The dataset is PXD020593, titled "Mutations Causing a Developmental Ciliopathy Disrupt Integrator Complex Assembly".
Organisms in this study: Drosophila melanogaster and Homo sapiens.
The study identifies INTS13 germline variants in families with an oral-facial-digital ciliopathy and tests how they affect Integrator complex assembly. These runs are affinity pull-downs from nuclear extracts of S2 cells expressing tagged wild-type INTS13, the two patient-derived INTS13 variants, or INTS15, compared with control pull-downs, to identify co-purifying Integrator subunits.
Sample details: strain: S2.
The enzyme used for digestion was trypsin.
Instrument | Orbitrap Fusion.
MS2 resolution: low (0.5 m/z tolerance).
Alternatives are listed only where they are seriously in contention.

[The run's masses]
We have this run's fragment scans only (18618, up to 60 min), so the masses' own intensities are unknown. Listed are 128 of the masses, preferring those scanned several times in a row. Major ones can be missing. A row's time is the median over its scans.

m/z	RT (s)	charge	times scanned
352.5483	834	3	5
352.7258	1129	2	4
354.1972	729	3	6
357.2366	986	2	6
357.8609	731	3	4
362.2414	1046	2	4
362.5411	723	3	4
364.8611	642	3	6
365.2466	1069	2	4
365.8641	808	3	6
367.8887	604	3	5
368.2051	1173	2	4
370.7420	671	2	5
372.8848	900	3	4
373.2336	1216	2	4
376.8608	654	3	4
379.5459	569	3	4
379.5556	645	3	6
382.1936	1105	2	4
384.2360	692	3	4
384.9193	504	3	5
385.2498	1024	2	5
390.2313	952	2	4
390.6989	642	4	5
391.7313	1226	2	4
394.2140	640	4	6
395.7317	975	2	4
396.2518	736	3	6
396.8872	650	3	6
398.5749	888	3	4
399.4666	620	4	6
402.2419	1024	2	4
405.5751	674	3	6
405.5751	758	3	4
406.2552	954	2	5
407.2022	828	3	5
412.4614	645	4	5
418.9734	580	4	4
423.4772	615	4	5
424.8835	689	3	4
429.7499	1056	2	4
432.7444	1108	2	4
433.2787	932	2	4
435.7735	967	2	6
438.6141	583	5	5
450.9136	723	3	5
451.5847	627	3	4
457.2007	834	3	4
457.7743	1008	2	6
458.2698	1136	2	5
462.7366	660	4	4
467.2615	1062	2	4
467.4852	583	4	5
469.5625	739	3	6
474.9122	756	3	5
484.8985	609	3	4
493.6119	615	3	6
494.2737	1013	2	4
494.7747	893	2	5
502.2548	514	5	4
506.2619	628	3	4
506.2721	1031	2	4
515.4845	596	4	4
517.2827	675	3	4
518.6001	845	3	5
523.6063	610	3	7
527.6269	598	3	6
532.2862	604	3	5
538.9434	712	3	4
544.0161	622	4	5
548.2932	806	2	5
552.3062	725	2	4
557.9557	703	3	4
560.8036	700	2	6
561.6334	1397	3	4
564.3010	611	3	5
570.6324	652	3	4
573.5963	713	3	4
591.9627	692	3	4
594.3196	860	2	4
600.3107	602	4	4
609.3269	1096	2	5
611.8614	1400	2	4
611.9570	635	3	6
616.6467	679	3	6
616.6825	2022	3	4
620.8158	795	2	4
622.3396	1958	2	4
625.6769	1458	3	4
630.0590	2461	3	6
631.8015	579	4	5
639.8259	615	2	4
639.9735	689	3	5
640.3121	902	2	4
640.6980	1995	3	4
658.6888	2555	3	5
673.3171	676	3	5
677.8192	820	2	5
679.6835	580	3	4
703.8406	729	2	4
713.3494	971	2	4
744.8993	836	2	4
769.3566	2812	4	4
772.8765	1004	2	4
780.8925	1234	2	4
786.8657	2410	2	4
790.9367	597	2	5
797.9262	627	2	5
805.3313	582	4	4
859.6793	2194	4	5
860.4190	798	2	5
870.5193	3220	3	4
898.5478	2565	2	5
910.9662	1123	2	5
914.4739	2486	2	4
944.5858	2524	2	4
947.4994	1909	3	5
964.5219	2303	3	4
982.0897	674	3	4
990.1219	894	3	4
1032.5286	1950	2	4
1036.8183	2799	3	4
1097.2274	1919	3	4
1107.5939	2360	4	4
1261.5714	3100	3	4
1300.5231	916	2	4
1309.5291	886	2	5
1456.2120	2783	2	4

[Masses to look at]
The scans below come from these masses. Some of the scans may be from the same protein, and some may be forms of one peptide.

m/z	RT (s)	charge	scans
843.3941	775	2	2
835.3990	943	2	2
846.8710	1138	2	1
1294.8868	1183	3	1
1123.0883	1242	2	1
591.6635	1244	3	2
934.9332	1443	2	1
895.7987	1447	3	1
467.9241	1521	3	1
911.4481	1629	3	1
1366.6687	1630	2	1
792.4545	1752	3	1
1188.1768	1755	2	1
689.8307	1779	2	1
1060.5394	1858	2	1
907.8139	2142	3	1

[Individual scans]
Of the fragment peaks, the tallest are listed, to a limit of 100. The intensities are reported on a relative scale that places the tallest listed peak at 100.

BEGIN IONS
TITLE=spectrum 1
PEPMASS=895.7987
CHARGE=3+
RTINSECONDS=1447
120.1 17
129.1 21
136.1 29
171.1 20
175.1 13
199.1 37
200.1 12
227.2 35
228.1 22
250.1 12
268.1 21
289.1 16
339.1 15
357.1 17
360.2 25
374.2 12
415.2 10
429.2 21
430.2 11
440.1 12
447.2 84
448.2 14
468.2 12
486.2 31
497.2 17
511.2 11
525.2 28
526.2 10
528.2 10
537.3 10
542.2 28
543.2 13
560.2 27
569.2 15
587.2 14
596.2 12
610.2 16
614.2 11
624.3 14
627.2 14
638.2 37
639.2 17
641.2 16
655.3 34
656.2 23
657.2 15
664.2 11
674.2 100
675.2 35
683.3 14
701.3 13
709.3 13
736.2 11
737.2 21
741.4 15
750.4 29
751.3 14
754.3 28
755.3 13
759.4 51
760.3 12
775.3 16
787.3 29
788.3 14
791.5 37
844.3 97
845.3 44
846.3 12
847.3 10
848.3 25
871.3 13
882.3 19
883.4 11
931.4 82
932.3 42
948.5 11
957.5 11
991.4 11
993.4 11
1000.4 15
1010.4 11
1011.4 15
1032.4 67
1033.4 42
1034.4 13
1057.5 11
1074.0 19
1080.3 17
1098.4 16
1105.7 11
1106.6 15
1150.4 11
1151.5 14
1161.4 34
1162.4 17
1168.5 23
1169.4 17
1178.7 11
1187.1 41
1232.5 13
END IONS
Match: LLSNNIVQQGTPTSAETSGINISANR
Est. probability: 99%
What each peak is:
y6	674.2
y8	844.3
y4	447.2
y9	931.4
y10	1032.4
y15^2	759.4
y8 M+1	845.3
y10 M+1	1033.4
y9 M+1	932.3
y23^2	1187.1
a2	199.1
b6-NH3	638.2
b2	227.2
y6 M+1	675.2
b6	655.3
y11	1161.4
y7	787.3
b5-NH3	525.2
b7	754.3
b5	542.2
y5	560.2
y3	360.2
b11	1168.5
b8	882.3
b11 M+1	1169.4
y11 M+1	1162.4
b6-NH3 M+1	639.2
y2	289.1
y7 M+1	788.3
a6	627.2
b11-NH3	1151.5
y4 M+1	448.2
y12	1232.5
b7 M+1	755.3
y1	175.1
b8 M+1	883.4
b9-NH3	993.4
b9	1010.4
b5-NH3 M+1	526.2

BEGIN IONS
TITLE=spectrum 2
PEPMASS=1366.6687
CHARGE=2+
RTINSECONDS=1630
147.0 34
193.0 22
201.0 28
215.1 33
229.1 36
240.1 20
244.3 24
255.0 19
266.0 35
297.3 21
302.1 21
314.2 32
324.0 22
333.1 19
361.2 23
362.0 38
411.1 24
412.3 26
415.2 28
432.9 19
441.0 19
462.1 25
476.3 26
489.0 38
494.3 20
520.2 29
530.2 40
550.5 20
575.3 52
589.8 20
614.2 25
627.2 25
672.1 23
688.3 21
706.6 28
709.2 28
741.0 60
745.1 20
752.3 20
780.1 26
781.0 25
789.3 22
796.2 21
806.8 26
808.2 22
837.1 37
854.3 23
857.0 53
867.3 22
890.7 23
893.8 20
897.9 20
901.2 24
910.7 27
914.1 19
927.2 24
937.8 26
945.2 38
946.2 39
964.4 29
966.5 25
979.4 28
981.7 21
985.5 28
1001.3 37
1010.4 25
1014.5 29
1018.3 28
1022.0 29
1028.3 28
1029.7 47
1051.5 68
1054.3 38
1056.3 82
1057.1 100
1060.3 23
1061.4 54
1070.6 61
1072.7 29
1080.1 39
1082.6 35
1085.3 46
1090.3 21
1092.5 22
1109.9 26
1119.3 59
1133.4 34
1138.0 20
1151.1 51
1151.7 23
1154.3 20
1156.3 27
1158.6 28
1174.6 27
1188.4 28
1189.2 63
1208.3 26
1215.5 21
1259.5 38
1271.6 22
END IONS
Match: SILSDDC[Carbamidomethyl]HQPTTSETEAATILTTIK
Est. probability: 99%
What each peak is:
b9	1056.3
y19^2	1051.5
y5	575.3
b15^2	837.1
y1	147.0
b3	314.2
b2	201.0
y4	462.1
y3	361.2
y6	688.3

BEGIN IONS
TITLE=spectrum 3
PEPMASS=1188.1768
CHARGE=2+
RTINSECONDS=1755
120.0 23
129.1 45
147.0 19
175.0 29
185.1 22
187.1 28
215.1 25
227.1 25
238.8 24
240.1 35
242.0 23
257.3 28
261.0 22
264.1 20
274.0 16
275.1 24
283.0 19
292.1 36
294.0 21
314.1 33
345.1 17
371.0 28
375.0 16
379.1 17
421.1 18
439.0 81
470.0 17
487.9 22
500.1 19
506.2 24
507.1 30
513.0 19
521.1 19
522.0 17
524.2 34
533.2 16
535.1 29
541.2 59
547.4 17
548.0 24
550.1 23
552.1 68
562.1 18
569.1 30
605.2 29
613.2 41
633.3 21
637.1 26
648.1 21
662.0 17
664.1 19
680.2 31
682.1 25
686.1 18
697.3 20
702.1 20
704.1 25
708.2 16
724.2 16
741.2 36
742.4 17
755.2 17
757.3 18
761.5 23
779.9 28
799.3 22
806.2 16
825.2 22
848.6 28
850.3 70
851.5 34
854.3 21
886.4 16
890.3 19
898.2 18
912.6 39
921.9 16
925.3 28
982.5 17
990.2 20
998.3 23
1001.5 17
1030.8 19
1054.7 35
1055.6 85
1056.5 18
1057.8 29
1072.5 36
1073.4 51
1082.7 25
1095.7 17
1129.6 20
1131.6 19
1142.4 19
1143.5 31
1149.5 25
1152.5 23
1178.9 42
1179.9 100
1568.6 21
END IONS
Match: QYFIQKPLTLAPNVQLQFVK
Est. probability: 90%
What each peak is:
b3	439.0
b4	552.1
parent-H2O^2	1178.9
y16^2	912.6
y9	1072.5
b2	292.1
a4	524.2
y10	1143.5
b5	680.2
b4-NH3	535.1
y15^2	848.6
immonium F	120.0
a2	264.1
y1	147.0
y4	521.1
b3-H2O	421.1
b8-NH3	1001.5
b2-H2O	274.0
y3-H2O	375.0

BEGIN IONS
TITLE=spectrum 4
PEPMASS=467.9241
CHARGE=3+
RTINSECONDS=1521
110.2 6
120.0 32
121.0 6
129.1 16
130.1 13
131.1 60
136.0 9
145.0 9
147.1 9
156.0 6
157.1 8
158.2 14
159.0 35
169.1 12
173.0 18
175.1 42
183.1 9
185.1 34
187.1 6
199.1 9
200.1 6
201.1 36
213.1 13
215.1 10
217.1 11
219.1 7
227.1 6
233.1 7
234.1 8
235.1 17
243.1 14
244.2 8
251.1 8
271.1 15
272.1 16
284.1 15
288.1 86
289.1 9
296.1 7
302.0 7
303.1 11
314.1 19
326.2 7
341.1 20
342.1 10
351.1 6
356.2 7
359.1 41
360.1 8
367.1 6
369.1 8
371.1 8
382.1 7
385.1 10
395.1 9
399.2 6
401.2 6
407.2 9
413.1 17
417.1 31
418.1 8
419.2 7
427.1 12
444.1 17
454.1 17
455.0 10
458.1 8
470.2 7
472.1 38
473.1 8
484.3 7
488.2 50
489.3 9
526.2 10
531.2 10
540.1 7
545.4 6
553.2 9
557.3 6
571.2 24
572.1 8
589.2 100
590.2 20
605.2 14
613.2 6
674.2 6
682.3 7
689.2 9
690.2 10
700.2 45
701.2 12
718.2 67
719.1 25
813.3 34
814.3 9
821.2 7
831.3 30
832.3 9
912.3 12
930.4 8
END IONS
Match: SAEALVLETAEIR
Est. probability: 99%
What each peak is:
y5	589.2
y2	288.1
y6	718.2
a2	131.1
y4	488.2
y1	175.1
b4	359.1
b5	472.1
b2	159.0
b8	813.3
y3	417.1
y7	831.3
y6 M+1	719.1
b6	571.2
y5 M+1	590.2
a5	444.1
b5-H2O	454.1
y7 M+1	832.3
b6-H2O	553.2
b8 M+1	814.3
b8^2 or y7-H2O^2	407.2
y4 M+1	489.3
y3 M+1	418.1
b5 M+1	473.1
b9^2	458.1
b6 M+1	572.1
y8	930.4
b4 M+1	360.1
y4-H2O	470.2
b10-H2O^2	484.3
y3-H2O	399.2

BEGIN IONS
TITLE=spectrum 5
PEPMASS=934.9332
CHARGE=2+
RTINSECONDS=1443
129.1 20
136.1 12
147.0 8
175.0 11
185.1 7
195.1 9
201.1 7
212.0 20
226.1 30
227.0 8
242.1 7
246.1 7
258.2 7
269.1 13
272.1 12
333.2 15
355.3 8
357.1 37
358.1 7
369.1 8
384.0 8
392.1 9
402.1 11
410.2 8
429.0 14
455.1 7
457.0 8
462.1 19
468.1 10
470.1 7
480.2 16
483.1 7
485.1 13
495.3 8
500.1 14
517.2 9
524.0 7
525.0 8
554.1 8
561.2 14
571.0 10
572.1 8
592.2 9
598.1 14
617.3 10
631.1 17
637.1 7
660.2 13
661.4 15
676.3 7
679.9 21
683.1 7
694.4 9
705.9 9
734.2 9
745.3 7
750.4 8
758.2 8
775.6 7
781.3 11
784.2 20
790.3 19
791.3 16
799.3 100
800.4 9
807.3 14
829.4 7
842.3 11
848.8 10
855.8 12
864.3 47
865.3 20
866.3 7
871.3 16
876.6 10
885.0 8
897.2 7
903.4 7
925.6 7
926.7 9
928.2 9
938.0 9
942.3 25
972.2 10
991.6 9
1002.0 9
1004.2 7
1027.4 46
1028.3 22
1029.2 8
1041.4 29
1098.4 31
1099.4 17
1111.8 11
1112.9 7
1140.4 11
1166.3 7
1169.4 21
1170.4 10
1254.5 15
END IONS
Match: GDVPNGC[Carbamidomethyl]AAYGFVVEGTR
Est. probability: 99%
What each peak is:
y15^2	799.3
y8	864.3
y9	1027.4
y10	1098.4
y9 M+1	1028.3
y11	1169.4
y8 M+1	865.3
y7-NH3 or y15-H2O^2	790.3
y4	462.1
y10 M+1	1099.4
y3	333.2
y5	561.2
y7	807.3
y6	660.2
immonium Y	136.1
b3	272.1
b9	842.3
y1	175.0
y16^2	848.8
y11 M+1	1170.4
b4	369.1
b7-NH3	683.1
a5	455.1
b5	483.1
y2-H2O	258.2

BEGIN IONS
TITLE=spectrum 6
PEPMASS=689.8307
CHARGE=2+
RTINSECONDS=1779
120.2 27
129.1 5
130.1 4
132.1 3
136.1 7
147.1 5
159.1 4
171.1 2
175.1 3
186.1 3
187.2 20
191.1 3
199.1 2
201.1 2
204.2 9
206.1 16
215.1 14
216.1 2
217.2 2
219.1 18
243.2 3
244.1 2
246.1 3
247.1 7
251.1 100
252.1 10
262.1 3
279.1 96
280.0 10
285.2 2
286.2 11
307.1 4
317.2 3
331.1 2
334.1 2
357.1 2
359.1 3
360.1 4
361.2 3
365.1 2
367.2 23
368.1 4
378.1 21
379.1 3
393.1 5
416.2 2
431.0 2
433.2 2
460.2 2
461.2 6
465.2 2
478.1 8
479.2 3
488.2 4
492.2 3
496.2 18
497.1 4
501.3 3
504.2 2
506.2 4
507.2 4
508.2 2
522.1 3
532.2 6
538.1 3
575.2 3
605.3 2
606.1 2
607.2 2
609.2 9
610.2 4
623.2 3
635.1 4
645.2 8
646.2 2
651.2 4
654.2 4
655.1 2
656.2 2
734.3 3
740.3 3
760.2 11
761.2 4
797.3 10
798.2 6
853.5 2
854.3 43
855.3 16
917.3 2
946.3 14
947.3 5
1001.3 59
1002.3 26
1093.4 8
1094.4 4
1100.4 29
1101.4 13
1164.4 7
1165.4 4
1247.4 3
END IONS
Match: MFVFGGMIEYGK
Est. probability: 99%
What each peak is:
a2	251.1
b2	279.1
y9	1001.3
y8	854.3
y10	1100.4
immonium F	120.2
y9 M+1	1002.3
y3	367.2
b3	378.1
y4	496.2
y8 M+1	855.3
y10 M+1	1101.4
y7	797.3
y2	204.2
y5	609.2
y4-H2O	478.1
immonium Y	136.1
y7 M+1	798.2
y1-H2O	129.1
y1	147.1
b4-H2O	507.2
y5 M+1	610.2
b3-H2O	360.1
y3 M+1	368.1
y11	1247.4
y6	740.3
b3 M+1	379.1

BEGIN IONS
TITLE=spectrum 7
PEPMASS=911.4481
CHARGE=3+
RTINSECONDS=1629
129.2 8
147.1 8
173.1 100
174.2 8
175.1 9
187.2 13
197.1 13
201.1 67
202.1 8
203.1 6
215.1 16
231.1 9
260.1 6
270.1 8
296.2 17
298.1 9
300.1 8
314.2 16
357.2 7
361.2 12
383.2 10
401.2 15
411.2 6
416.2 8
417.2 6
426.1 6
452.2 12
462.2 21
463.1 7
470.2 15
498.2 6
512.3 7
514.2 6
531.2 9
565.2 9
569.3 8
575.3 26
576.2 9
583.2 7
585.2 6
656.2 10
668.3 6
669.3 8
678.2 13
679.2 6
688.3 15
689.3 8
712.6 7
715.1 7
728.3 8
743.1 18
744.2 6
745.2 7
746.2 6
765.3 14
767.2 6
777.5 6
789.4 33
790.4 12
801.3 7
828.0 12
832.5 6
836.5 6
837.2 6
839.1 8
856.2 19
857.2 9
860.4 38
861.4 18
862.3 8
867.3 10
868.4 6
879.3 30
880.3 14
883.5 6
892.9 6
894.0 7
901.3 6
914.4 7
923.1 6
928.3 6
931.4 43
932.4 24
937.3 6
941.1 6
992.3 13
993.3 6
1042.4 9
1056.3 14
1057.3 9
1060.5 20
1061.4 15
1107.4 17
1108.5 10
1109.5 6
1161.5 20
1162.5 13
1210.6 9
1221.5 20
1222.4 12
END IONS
Same neutral mass as scan 2, in a different charge state and at about the same time. Shared peaks include scan 2's b2, b3, b9, y1, y3, y4, y5 and y6.
Match: SILSDDC[Carbamidomethyl]HQPTTSETEAATILTTIK
Est. probability: 99%
What each peak is:
a2	173.1
b2	201.1
y9	931.4
y8	860.4
y7	789.4
y5	575.3
y9 M+1	932.4
y4	462.2
y10	1060.5
y11	1161.5
y8 M+1	861.4
b3-H2O	296.2
b3	314.2
y10 M+1	1061.4
y6	688.3
b4	401.2
b9	1056.3
y11 M+1	1162.5
b12^2	678.2
y3	361.2
b4-H2O	383.2
b9 M+1	1057.3
y22^2	1210.6
y5 M+1	576.2
b12-H2O^2	669.3
y1	147.1
y4 M+1	463.1
y9-NH3	914.4
b16^2	901.3
b8	928.3
y2	260.1
b5-H2O	498.2

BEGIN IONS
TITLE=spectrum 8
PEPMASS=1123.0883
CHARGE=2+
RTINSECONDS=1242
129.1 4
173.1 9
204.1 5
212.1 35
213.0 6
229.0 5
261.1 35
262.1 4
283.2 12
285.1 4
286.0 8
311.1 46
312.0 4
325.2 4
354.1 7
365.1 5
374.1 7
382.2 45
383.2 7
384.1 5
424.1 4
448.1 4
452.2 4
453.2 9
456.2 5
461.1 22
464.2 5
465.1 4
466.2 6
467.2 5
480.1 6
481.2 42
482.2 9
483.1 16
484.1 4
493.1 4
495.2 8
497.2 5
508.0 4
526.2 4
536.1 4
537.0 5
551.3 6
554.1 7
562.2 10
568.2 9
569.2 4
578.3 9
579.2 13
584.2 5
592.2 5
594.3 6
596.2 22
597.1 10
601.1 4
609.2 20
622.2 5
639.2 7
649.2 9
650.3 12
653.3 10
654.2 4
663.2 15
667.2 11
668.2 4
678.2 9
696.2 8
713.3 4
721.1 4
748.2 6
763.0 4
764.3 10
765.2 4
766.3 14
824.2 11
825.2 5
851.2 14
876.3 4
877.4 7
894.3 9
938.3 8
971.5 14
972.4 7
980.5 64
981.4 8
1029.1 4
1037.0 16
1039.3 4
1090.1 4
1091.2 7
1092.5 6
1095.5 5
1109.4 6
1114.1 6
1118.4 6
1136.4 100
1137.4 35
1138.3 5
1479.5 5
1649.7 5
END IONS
Match: TALPNVAVQSQPTSSTTTSIGGK
Est. probability: 99%
What each peak is:
y12	1136.4
y20^2	980.5
y12 M+1	1137.4
y3	261.1
y5	461.1
b6	596.2
y21^2	1037.0
y7	663.2
y20-H2O^2	971.5
b8	766.3
y9	851.2
b6-NH3	579.2
b7-NH3	650.3
b7	667.2
y8	764.3
y6	562.2
b6 M+1	597.1
b9	894.3
b6-H2O	578.3
b7-H2O	649.2
b2	173.1
a6	568.2
y10	938.3
b3	286.0
b10	981.4
a7	639.2
y4	374.1
b9-NH3	877.4
b11	1109.4
y12-H2O	1118.4
b11-NH3	1092.5
b5-NH3	480.1
parent-H2O^2	1114.1
b5	497.2
b4-H2O	365.1
y17	1649.7
y2	204.1
y1-H2O	129.1
b7 M+1	668.2
y8 M+1	765.2
b9-H2O	876.3

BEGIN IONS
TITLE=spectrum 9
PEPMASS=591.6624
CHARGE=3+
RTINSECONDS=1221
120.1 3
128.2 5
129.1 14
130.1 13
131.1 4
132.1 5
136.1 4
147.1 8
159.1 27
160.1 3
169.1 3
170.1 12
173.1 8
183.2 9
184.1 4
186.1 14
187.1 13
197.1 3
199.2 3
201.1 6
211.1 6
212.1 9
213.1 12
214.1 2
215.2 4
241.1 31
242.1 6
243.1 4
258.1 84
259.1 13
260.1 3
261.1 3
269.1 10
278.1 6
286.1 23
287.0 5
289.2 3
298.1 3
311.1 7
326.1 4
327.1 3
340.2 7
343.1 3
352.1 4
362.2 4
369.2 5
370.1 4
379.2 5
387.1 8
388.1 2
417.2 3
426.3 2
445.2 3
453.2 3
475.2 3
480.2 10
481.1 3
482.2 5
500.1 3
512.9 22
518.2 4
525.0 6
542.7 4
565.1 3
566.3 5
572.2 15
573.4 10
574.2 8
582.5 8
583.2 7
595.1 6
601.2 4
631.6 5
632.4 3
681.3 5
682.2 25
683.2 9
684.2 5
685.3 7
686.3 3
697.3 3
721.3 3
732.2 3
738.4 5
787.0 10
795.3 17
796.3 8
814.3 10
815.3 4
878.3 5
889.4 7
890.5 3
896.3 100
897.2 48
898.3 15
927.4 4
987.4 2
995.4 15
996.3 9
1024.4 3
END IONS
Match: VTPNVMGGKPAFVITNK
Est. probability: 90%
What each peak is:
y1-H2O	129.1
y15^2	787.0
b16^2	814.3
b2-H2O	183.2
a2	173.1
y1	147.1
b2	201.1
y3	362.2
immonium F	120.1
b3	298.1
y6	721.3
y4	475.2

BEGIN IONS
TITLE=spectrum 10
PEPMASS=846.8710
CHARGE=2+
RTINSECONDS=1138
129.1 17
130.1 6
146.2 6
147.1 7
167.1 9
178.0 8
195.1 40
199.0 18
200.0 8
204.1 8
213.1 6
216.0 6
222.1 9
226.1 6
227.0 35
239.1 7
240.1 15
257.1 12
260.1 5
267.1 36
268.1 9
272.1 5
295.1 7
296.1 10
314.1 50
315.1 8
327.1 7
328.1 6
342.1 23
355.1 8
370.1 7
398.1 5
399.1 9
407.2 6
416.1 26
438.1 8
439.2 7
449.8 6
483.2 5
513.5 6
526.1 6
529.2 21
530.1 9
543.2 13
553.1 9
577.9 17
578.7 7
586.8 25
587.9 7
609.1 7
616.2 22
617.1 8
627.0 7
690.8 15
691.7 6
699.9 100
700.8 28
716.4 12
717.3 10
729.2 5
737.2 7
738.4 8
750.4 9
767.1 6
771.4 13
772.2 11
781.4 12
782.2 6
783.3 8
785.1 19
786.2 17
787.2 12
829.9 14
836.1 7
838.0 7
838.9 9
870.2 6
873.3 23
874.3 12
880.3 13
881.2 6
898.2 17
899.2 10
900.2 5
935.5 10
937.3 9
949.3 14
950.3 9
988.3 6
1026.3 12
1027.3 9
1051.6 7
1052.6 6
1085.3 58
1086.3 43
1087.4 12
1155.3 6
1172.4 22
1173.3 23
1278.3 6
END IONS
Match: MYPESPDSGLSPC[Carbamidomethyl]PR
Est. probability: 99%
What each peak is:
y13^2	699.9
y10	1085.3
y10 M+1	1086.3
a2	267.1
y11^2	586.8
y8	873.3
y11	1172.4
y5	616.2
y4	529.2
y7	786.2
y10^2	543.2
y14^2	781.4
y8 M+1	874.3
y4 M+1	530.1
y5 M+1	617.1
b2	295.1
y9	988.3
y11-NH3	1155.3
y6	729.2
y2	272.1

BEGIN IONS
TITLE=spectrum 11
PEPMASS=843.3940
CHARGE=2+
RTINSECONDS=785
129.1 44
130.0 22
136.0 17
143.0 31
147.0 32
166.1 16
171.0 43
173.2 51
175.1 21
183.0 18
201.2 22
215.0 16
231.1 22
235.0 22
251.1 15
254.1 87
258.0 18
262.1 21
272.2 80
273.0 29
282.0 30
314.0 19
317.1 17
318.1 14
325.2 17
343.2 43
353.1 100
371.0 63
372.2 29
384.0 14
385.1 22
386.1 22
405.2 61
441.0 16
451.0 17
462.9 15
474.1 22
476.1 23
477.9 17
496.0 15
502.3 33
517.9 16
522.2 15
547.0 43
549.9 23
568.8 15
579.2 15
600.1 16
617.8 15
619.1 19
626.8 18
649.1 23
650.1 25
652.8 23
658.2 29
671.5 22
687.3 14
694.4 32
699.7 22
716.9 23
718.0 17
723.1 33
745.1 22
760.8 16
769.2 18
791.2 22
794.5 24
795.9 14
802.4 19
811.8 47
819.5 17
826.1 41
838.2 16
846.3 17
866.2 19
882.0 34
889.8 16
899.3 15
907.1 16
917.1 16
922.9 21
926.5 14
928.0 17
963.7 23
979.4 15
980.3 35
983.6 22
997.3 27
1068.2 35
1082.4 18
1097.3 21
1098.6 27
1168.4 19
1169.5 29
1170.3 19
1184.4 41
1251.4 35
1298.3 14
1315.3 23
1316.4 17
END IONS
Match: AVTVMSTNTSM[Oxidation]AASGNK
Est. probability: 95%
What each peak is:
b4-H2O	353.1
b3-H2O	254.1
b3	272.2
b4	371.0
y4	405.2
y1-H2O	129.1
a4	343.2
b2	171.0
y6	547.0
y12	1184.4
y9	882.0
b5	502.3
y1	147.0
y7	694.4
a2	143.0
y13^2	658.2
y5	476.1
y13	1315.3
y11	1097.3
y13 M+1	1316.4

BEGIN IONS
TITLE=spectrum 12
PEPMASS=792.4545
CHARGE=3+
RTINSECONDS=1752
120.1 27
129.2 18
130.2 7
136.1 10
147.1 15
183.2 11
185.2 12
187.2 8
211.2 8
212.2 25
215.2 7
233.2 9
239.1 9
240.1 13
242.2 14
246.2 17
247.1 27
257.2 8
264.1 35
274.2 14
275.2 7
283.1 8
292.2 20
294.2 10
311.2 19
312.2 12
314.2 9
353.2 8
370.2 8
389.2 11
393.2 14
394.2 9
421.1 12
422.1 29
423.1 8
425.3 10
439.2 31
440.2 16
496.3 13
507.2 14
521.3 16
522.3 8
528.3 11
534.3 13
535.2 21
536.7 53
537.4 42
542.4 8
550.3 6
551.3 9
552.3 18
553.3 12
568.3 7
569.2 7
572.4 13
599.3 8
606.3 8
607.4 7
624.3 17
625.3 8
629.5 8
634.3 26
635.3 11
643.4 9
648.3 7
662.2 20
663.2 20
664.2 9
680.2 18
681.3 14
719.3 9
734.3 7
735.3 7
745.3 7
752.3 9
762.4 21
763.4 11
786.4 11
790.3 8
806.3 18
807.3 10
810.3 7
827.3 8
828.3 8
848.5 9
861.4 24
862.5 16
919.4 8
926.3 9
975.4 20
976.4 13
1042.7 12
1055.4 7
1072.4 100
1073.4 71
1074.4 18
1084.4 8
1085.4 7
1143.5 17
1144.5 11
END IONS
Same neutral mass as scan 3, in a different charge state and at about the same time. Recurring here: scan 3's b3, b4, b5, y1, y4, y9, y10 and y15^2.
Match: QYFIQKPLTLAPNVQLQFVK
Est. probability: 99%
What each peak is:
y9	1072.4
y9 M+1	1073.4
y9^2	536.7
a2	264.1
b3	439.2
b3-NH3	422.1
immonium F	120.1
y5	634.3
y7	861.4
y6	762.4
b4-NH3	535.2
b5-H2O	662.2
y8	975.4
b2	292.2
b4	552.3
b5	680.2
y2	246.2
y10	1143.5
y4	521.3
y7 M+1	862.5
y1	147.1
y3	393.2
y10^2	572.4
y8 M+1	976.4
y18^2	1042.7
b3-H2O	421.1
y5 M+1	635.3
y6 M+1	763.4
y10 M+1	1144.5
parent-H2O^3	786.4
immonium Y	136.1
b11-H2O^2	643.4
y15^2	848.5
b6-H2O	790.3
b3-NH3 M+1	423.1
y6-NH3	745.3

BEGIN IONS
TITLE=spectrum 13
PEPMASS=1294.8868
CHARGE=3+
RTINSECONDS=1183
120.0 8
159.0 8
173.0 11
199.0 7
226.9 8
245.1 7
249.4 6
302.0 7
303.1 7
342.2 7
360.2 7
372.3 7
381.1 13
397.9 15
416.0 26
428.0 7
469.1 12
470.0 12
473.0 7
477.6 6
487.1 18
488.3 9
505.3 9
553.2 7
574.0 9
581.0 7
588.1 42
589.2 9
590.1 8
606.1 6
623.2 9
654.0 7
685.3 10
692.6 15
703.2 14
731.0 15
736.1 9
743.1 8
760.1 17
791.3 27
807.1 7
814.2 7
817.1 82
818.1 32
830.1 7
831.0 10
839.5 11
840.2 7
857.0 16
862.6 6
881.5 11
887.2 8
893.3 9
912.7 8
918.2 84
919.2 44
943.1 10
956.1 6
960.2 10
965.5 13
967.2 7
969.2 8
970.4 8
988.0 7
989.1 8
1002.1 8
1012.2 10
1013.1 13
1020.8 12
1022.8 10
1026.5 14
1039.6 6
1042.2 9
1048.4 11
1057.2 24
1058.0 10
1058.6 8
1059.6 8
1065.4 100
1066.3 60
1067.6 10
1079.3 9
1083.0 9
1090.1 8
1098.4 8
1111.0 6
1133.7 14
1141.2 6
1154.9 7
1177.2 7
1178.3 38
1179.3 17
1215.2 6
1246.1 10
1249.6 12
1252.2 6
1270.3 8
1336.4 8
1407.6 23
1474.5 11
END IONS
Match: LSESEGQHGSEENENN[Deamidated]GENATSSSASALFTGGDTAGPSR
Est. probability: 70%
Competing matches: LSESEGQHGSEENENNGEN[Deamidated]ATSSSASALFTGGDTAGPSR, 10%; LSESEGQHGSEENEN[Deamidated]NGENATSSSASALFTGGDTAGPSR, 5%
The doubt is over which residue is modified.
What each peak is (best match):
y11	1065.4
y10	918.2
y9	817.1
y11 M+1	1066.3
y10 M+1	919.2
y6	588.1
y12	1178.3
y9 M+1	818.1
y17^2	791.3
y4	416.0
b20^2	1057.2
y15	1407.6
y5	487.1
y12 M+1	1179.3
y8	760.1
b7	731.0
b13^2	692.6
y7	703.2
y5-H2O	469.1
a2	173.0
b10	1012.2
y22^2	1042.2
y6 M+1	589.2
immonium F	120.0
b12	1270.3
y8-NH3	743.1
y14	1336.4
a8	840.2
b15^2	814.2
a3	302.0
b11	1141.2
b12-H2O	1252.2

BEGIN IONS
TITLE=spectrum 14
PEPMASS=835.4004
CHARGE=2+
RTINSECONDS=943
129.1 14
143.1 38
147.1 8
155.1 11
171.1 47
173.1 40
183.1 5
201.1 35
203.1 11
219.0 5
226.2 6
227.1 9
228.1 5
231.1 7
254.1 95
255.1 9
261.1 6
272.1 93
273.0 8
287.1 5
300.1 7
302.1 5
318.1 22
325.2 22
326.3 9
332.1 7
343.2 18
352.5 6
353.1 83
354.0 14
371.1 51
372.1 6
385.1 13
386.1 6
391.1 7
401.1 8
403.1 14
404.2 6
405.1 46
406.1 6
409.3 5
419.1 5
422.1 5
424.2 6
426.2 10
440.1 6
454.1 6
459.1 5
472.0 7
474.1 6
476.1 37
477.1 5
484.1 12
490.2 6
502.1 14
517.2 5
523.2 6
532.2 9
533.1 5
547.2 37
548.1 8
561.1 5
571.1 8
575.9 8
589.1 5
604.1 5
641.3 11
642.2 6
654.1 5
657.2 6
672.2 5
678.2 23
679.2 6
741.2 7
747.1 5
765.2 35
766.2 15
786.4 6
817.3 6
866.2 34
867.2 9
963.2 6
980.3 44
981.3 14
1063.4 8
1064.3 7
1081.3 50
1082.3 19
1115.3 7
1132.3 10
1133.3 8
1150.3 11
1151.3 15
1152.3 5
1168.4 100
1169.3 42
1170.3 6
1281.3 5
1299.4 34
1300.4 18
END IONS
Relative to scan 11, this peptide measures about 15.99 Da lighter. Shared peaks include scan 11's b2, b3, b4, b5, y1, y4, y5 and y6. Moved by the same mass: that scan's y7 to 678.2, y9 to 866.2, y11 to 1081.3, y12 to 1168.4, y13 to 1299.4.
Match: AVTVMSTNTSMAASGNK
Est. probability: 99%
What each peak is:
y12	1168.4
b3	272.1
b4-H2O	353.1
b4	371.1
y11	1081.3
b2	171.1
y4	405.1
y10	980.3
y12 M+1	1169.3
a2	143.1
y5	476.1
y6	547.2
y8	765.2
y13	1299.4
y9	866.2
y7	678.2
y3	318.1
y11 M+1	1082.3
y13 M+1	1300.4
a4	343.2
y12-NH3	1151.3
y8 M+1	766.2
y1-H2O	129.1
b5	502.1
b4-H2O M+1	354.0
y10 M+1	981.3
b5-H2O	484.1
y12-H2O	1150.3
y13-H2O^2	641.3
y11-H2O^2	532.2
y9 M+1	867.2
y6 M+1	548.1
y1	147.1
b6-H2O	571.1
y11-H2O	1063.4
y3-H2O	300.1
y7 M+1	679.2
b8-H2O	786.4
b4 M+1	372.1
y4 M+1	406.1
a5	474.1
y10-NH3	963.2
y2	261.1
b6	589.1
y12-NH3 M+1	1152.3
y5-NH3	459.1
y5 M+1	477.1
b7-H2O	672.2
y8-H2O	747.1

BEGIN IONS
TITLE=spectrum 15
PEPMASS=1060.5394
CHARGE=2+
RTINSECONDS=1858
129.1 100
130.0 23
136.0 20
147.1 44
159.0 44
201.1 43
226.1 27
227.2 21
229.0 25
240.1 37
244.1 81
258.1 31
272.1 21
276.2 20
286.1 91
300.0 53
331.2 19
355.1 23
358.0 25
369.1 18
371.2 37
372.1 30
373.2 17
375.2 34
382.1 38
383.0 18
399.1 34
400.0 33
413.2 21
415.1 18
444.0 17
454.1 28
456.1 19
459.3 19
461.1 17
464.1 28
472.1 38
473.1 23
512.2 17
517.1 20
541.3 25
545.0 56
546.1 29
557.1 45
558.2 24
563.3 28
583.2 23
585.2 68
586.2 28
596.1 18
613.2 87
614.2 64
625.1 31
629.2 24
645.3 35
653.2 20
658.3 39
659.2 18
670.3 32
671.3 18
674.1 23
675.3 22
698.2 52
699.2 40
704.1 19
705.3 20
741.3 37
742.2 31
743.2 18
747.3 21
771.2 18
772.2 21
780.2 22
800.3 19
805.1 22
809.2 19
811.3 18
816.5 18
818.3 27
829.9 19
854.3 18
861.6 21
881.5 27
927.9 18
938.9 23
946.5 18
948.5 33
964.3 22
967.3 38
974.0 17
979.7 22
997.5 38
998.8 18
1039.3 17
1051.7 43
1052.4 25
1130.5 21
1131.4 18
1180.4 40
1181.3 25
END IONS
Match: LGDLWLLETDSMTWSKPK
Est. probability: 99%
What each peak is:
y1-H2O	129.1
b3	286.1
y2	244.1
b5	585.2
b6	698.2
y1	147.1
immonium W	159.0
parent-H2O^2	1051.7
y10	1180.4
y5	645.3
b4	399.1
a3	258.1
b5 M+1	586.2
y2-H2O	226.1
y10 M+1	1181.3
y8	964.3
y14^2	861.6
y4	459.3
b7	811.3

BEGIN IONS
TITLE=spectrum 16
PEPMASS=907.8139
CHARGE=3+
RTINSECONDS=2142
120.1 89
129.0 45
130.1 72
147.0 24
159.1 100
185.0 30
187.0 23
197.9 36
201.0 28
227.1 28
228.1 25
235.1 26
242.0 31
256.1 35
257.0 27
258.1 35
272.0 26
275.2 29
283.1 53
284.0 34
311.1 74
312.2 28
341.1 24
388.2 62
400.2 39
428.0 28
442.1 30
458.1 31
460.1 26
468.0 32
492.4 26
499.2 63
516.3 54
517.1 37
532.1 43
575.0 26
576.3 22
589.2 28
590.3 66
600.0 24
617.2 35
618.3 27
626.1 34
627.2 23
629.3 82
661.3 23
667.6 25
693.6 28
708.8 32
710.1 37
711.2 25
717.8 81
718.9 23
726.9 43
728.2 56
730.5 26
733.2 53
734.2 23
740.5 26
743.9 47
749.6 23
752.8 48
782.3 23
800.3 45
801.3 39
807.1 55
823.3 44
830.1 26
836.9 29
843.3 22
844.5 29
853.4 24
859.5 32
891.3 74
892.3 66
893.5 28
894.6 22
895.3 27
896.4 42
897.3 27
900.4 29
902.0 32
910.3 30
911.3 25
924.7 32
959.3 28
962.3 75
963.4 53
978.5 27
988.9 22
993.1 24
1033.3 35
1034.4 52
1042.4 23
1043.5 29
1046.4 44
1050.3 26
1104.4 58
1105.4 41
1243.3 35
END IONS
Match: ASTHALELSWTATTFAAAYVLQIQK
Est. probability: 99%
What each peak is:
immonium W	159.1
immonium F	120.1
y5	629.3
y8	962.3
y7	891.3
y3	388.2
y10	1104.4
y6	728.2
y4	516.3
y8 M+1	963.4
y1-H2O	129.0
b8	823.3
y10 M+1	1105.4
b7	710.1
y9	1033.3
b5	468.0
parent-H2O^3	902.0
b9	910.3
y2	275.2
y1	147.0

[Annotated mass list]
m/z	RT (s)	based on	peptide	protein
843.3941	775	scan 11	AVTVMSTNTSM[Oxidation]AASGNK	Hcf
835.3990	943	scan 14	AVTVMSTNTSMAASGNK	Hcf
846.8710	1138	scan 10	MYPESPDSGLSPC[Carbamidomethyl]PR	Hcf
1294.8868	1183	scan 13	LSESEGQHGSEENENN[Deamidated]GENATSSSASALFTGGDTAGPSR (site uncertain)	Hcf
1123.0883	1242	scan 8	TALPNVAVQSQPTSSTTTSIGGK	Hcf
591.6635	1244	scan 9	VTPNVMGGKPAFVITNK	Hcf
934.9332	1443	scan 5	GDVPNGC[Carbamidomethyl]AAYGFVVEGTR	Hcf
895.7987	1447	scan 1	LLSNNIVQQGTPTSAETSGINISANR	Hcf
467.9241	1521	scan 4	SAEALVLETAEIR	Hcf
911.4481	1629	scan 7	SILSDDC[Carbamidomethyl]HQPTTSETEAATILTTIK	Hcf
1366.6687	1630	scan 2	SILSDDC[Carbamidomethyl]HQPTTSETEAATILTTIK	Hcf
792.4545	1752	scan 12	QYFIQKPLTLAPNVQLQFVK	Hcf
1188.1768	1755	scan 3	QYFIQKPLTLAPNVQLQFVK	Hcf
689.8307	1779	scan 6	MFVFGGMIEYGK	Hcf
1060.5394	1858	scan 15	LGDLWLLETDSMTWSKPK	Hcf
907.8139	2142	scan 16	ASTHALELSWTATTFAAAYVLQIQK	Hcf

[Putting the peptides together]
- Scans 1, 2, 3, 4, 5, 6, 7, 8, 9, 10, 11, 12, 13, 14, 15 and 16: 13 peptides of Host cell factor (Hcf, Q9V4C8). These scans cover residues 117-146, 164-178, 271-288, 416-440, 451-476, 666-708, 794-810, 918-934, 1021-1059 and 1116-1153 of its 1500 residues.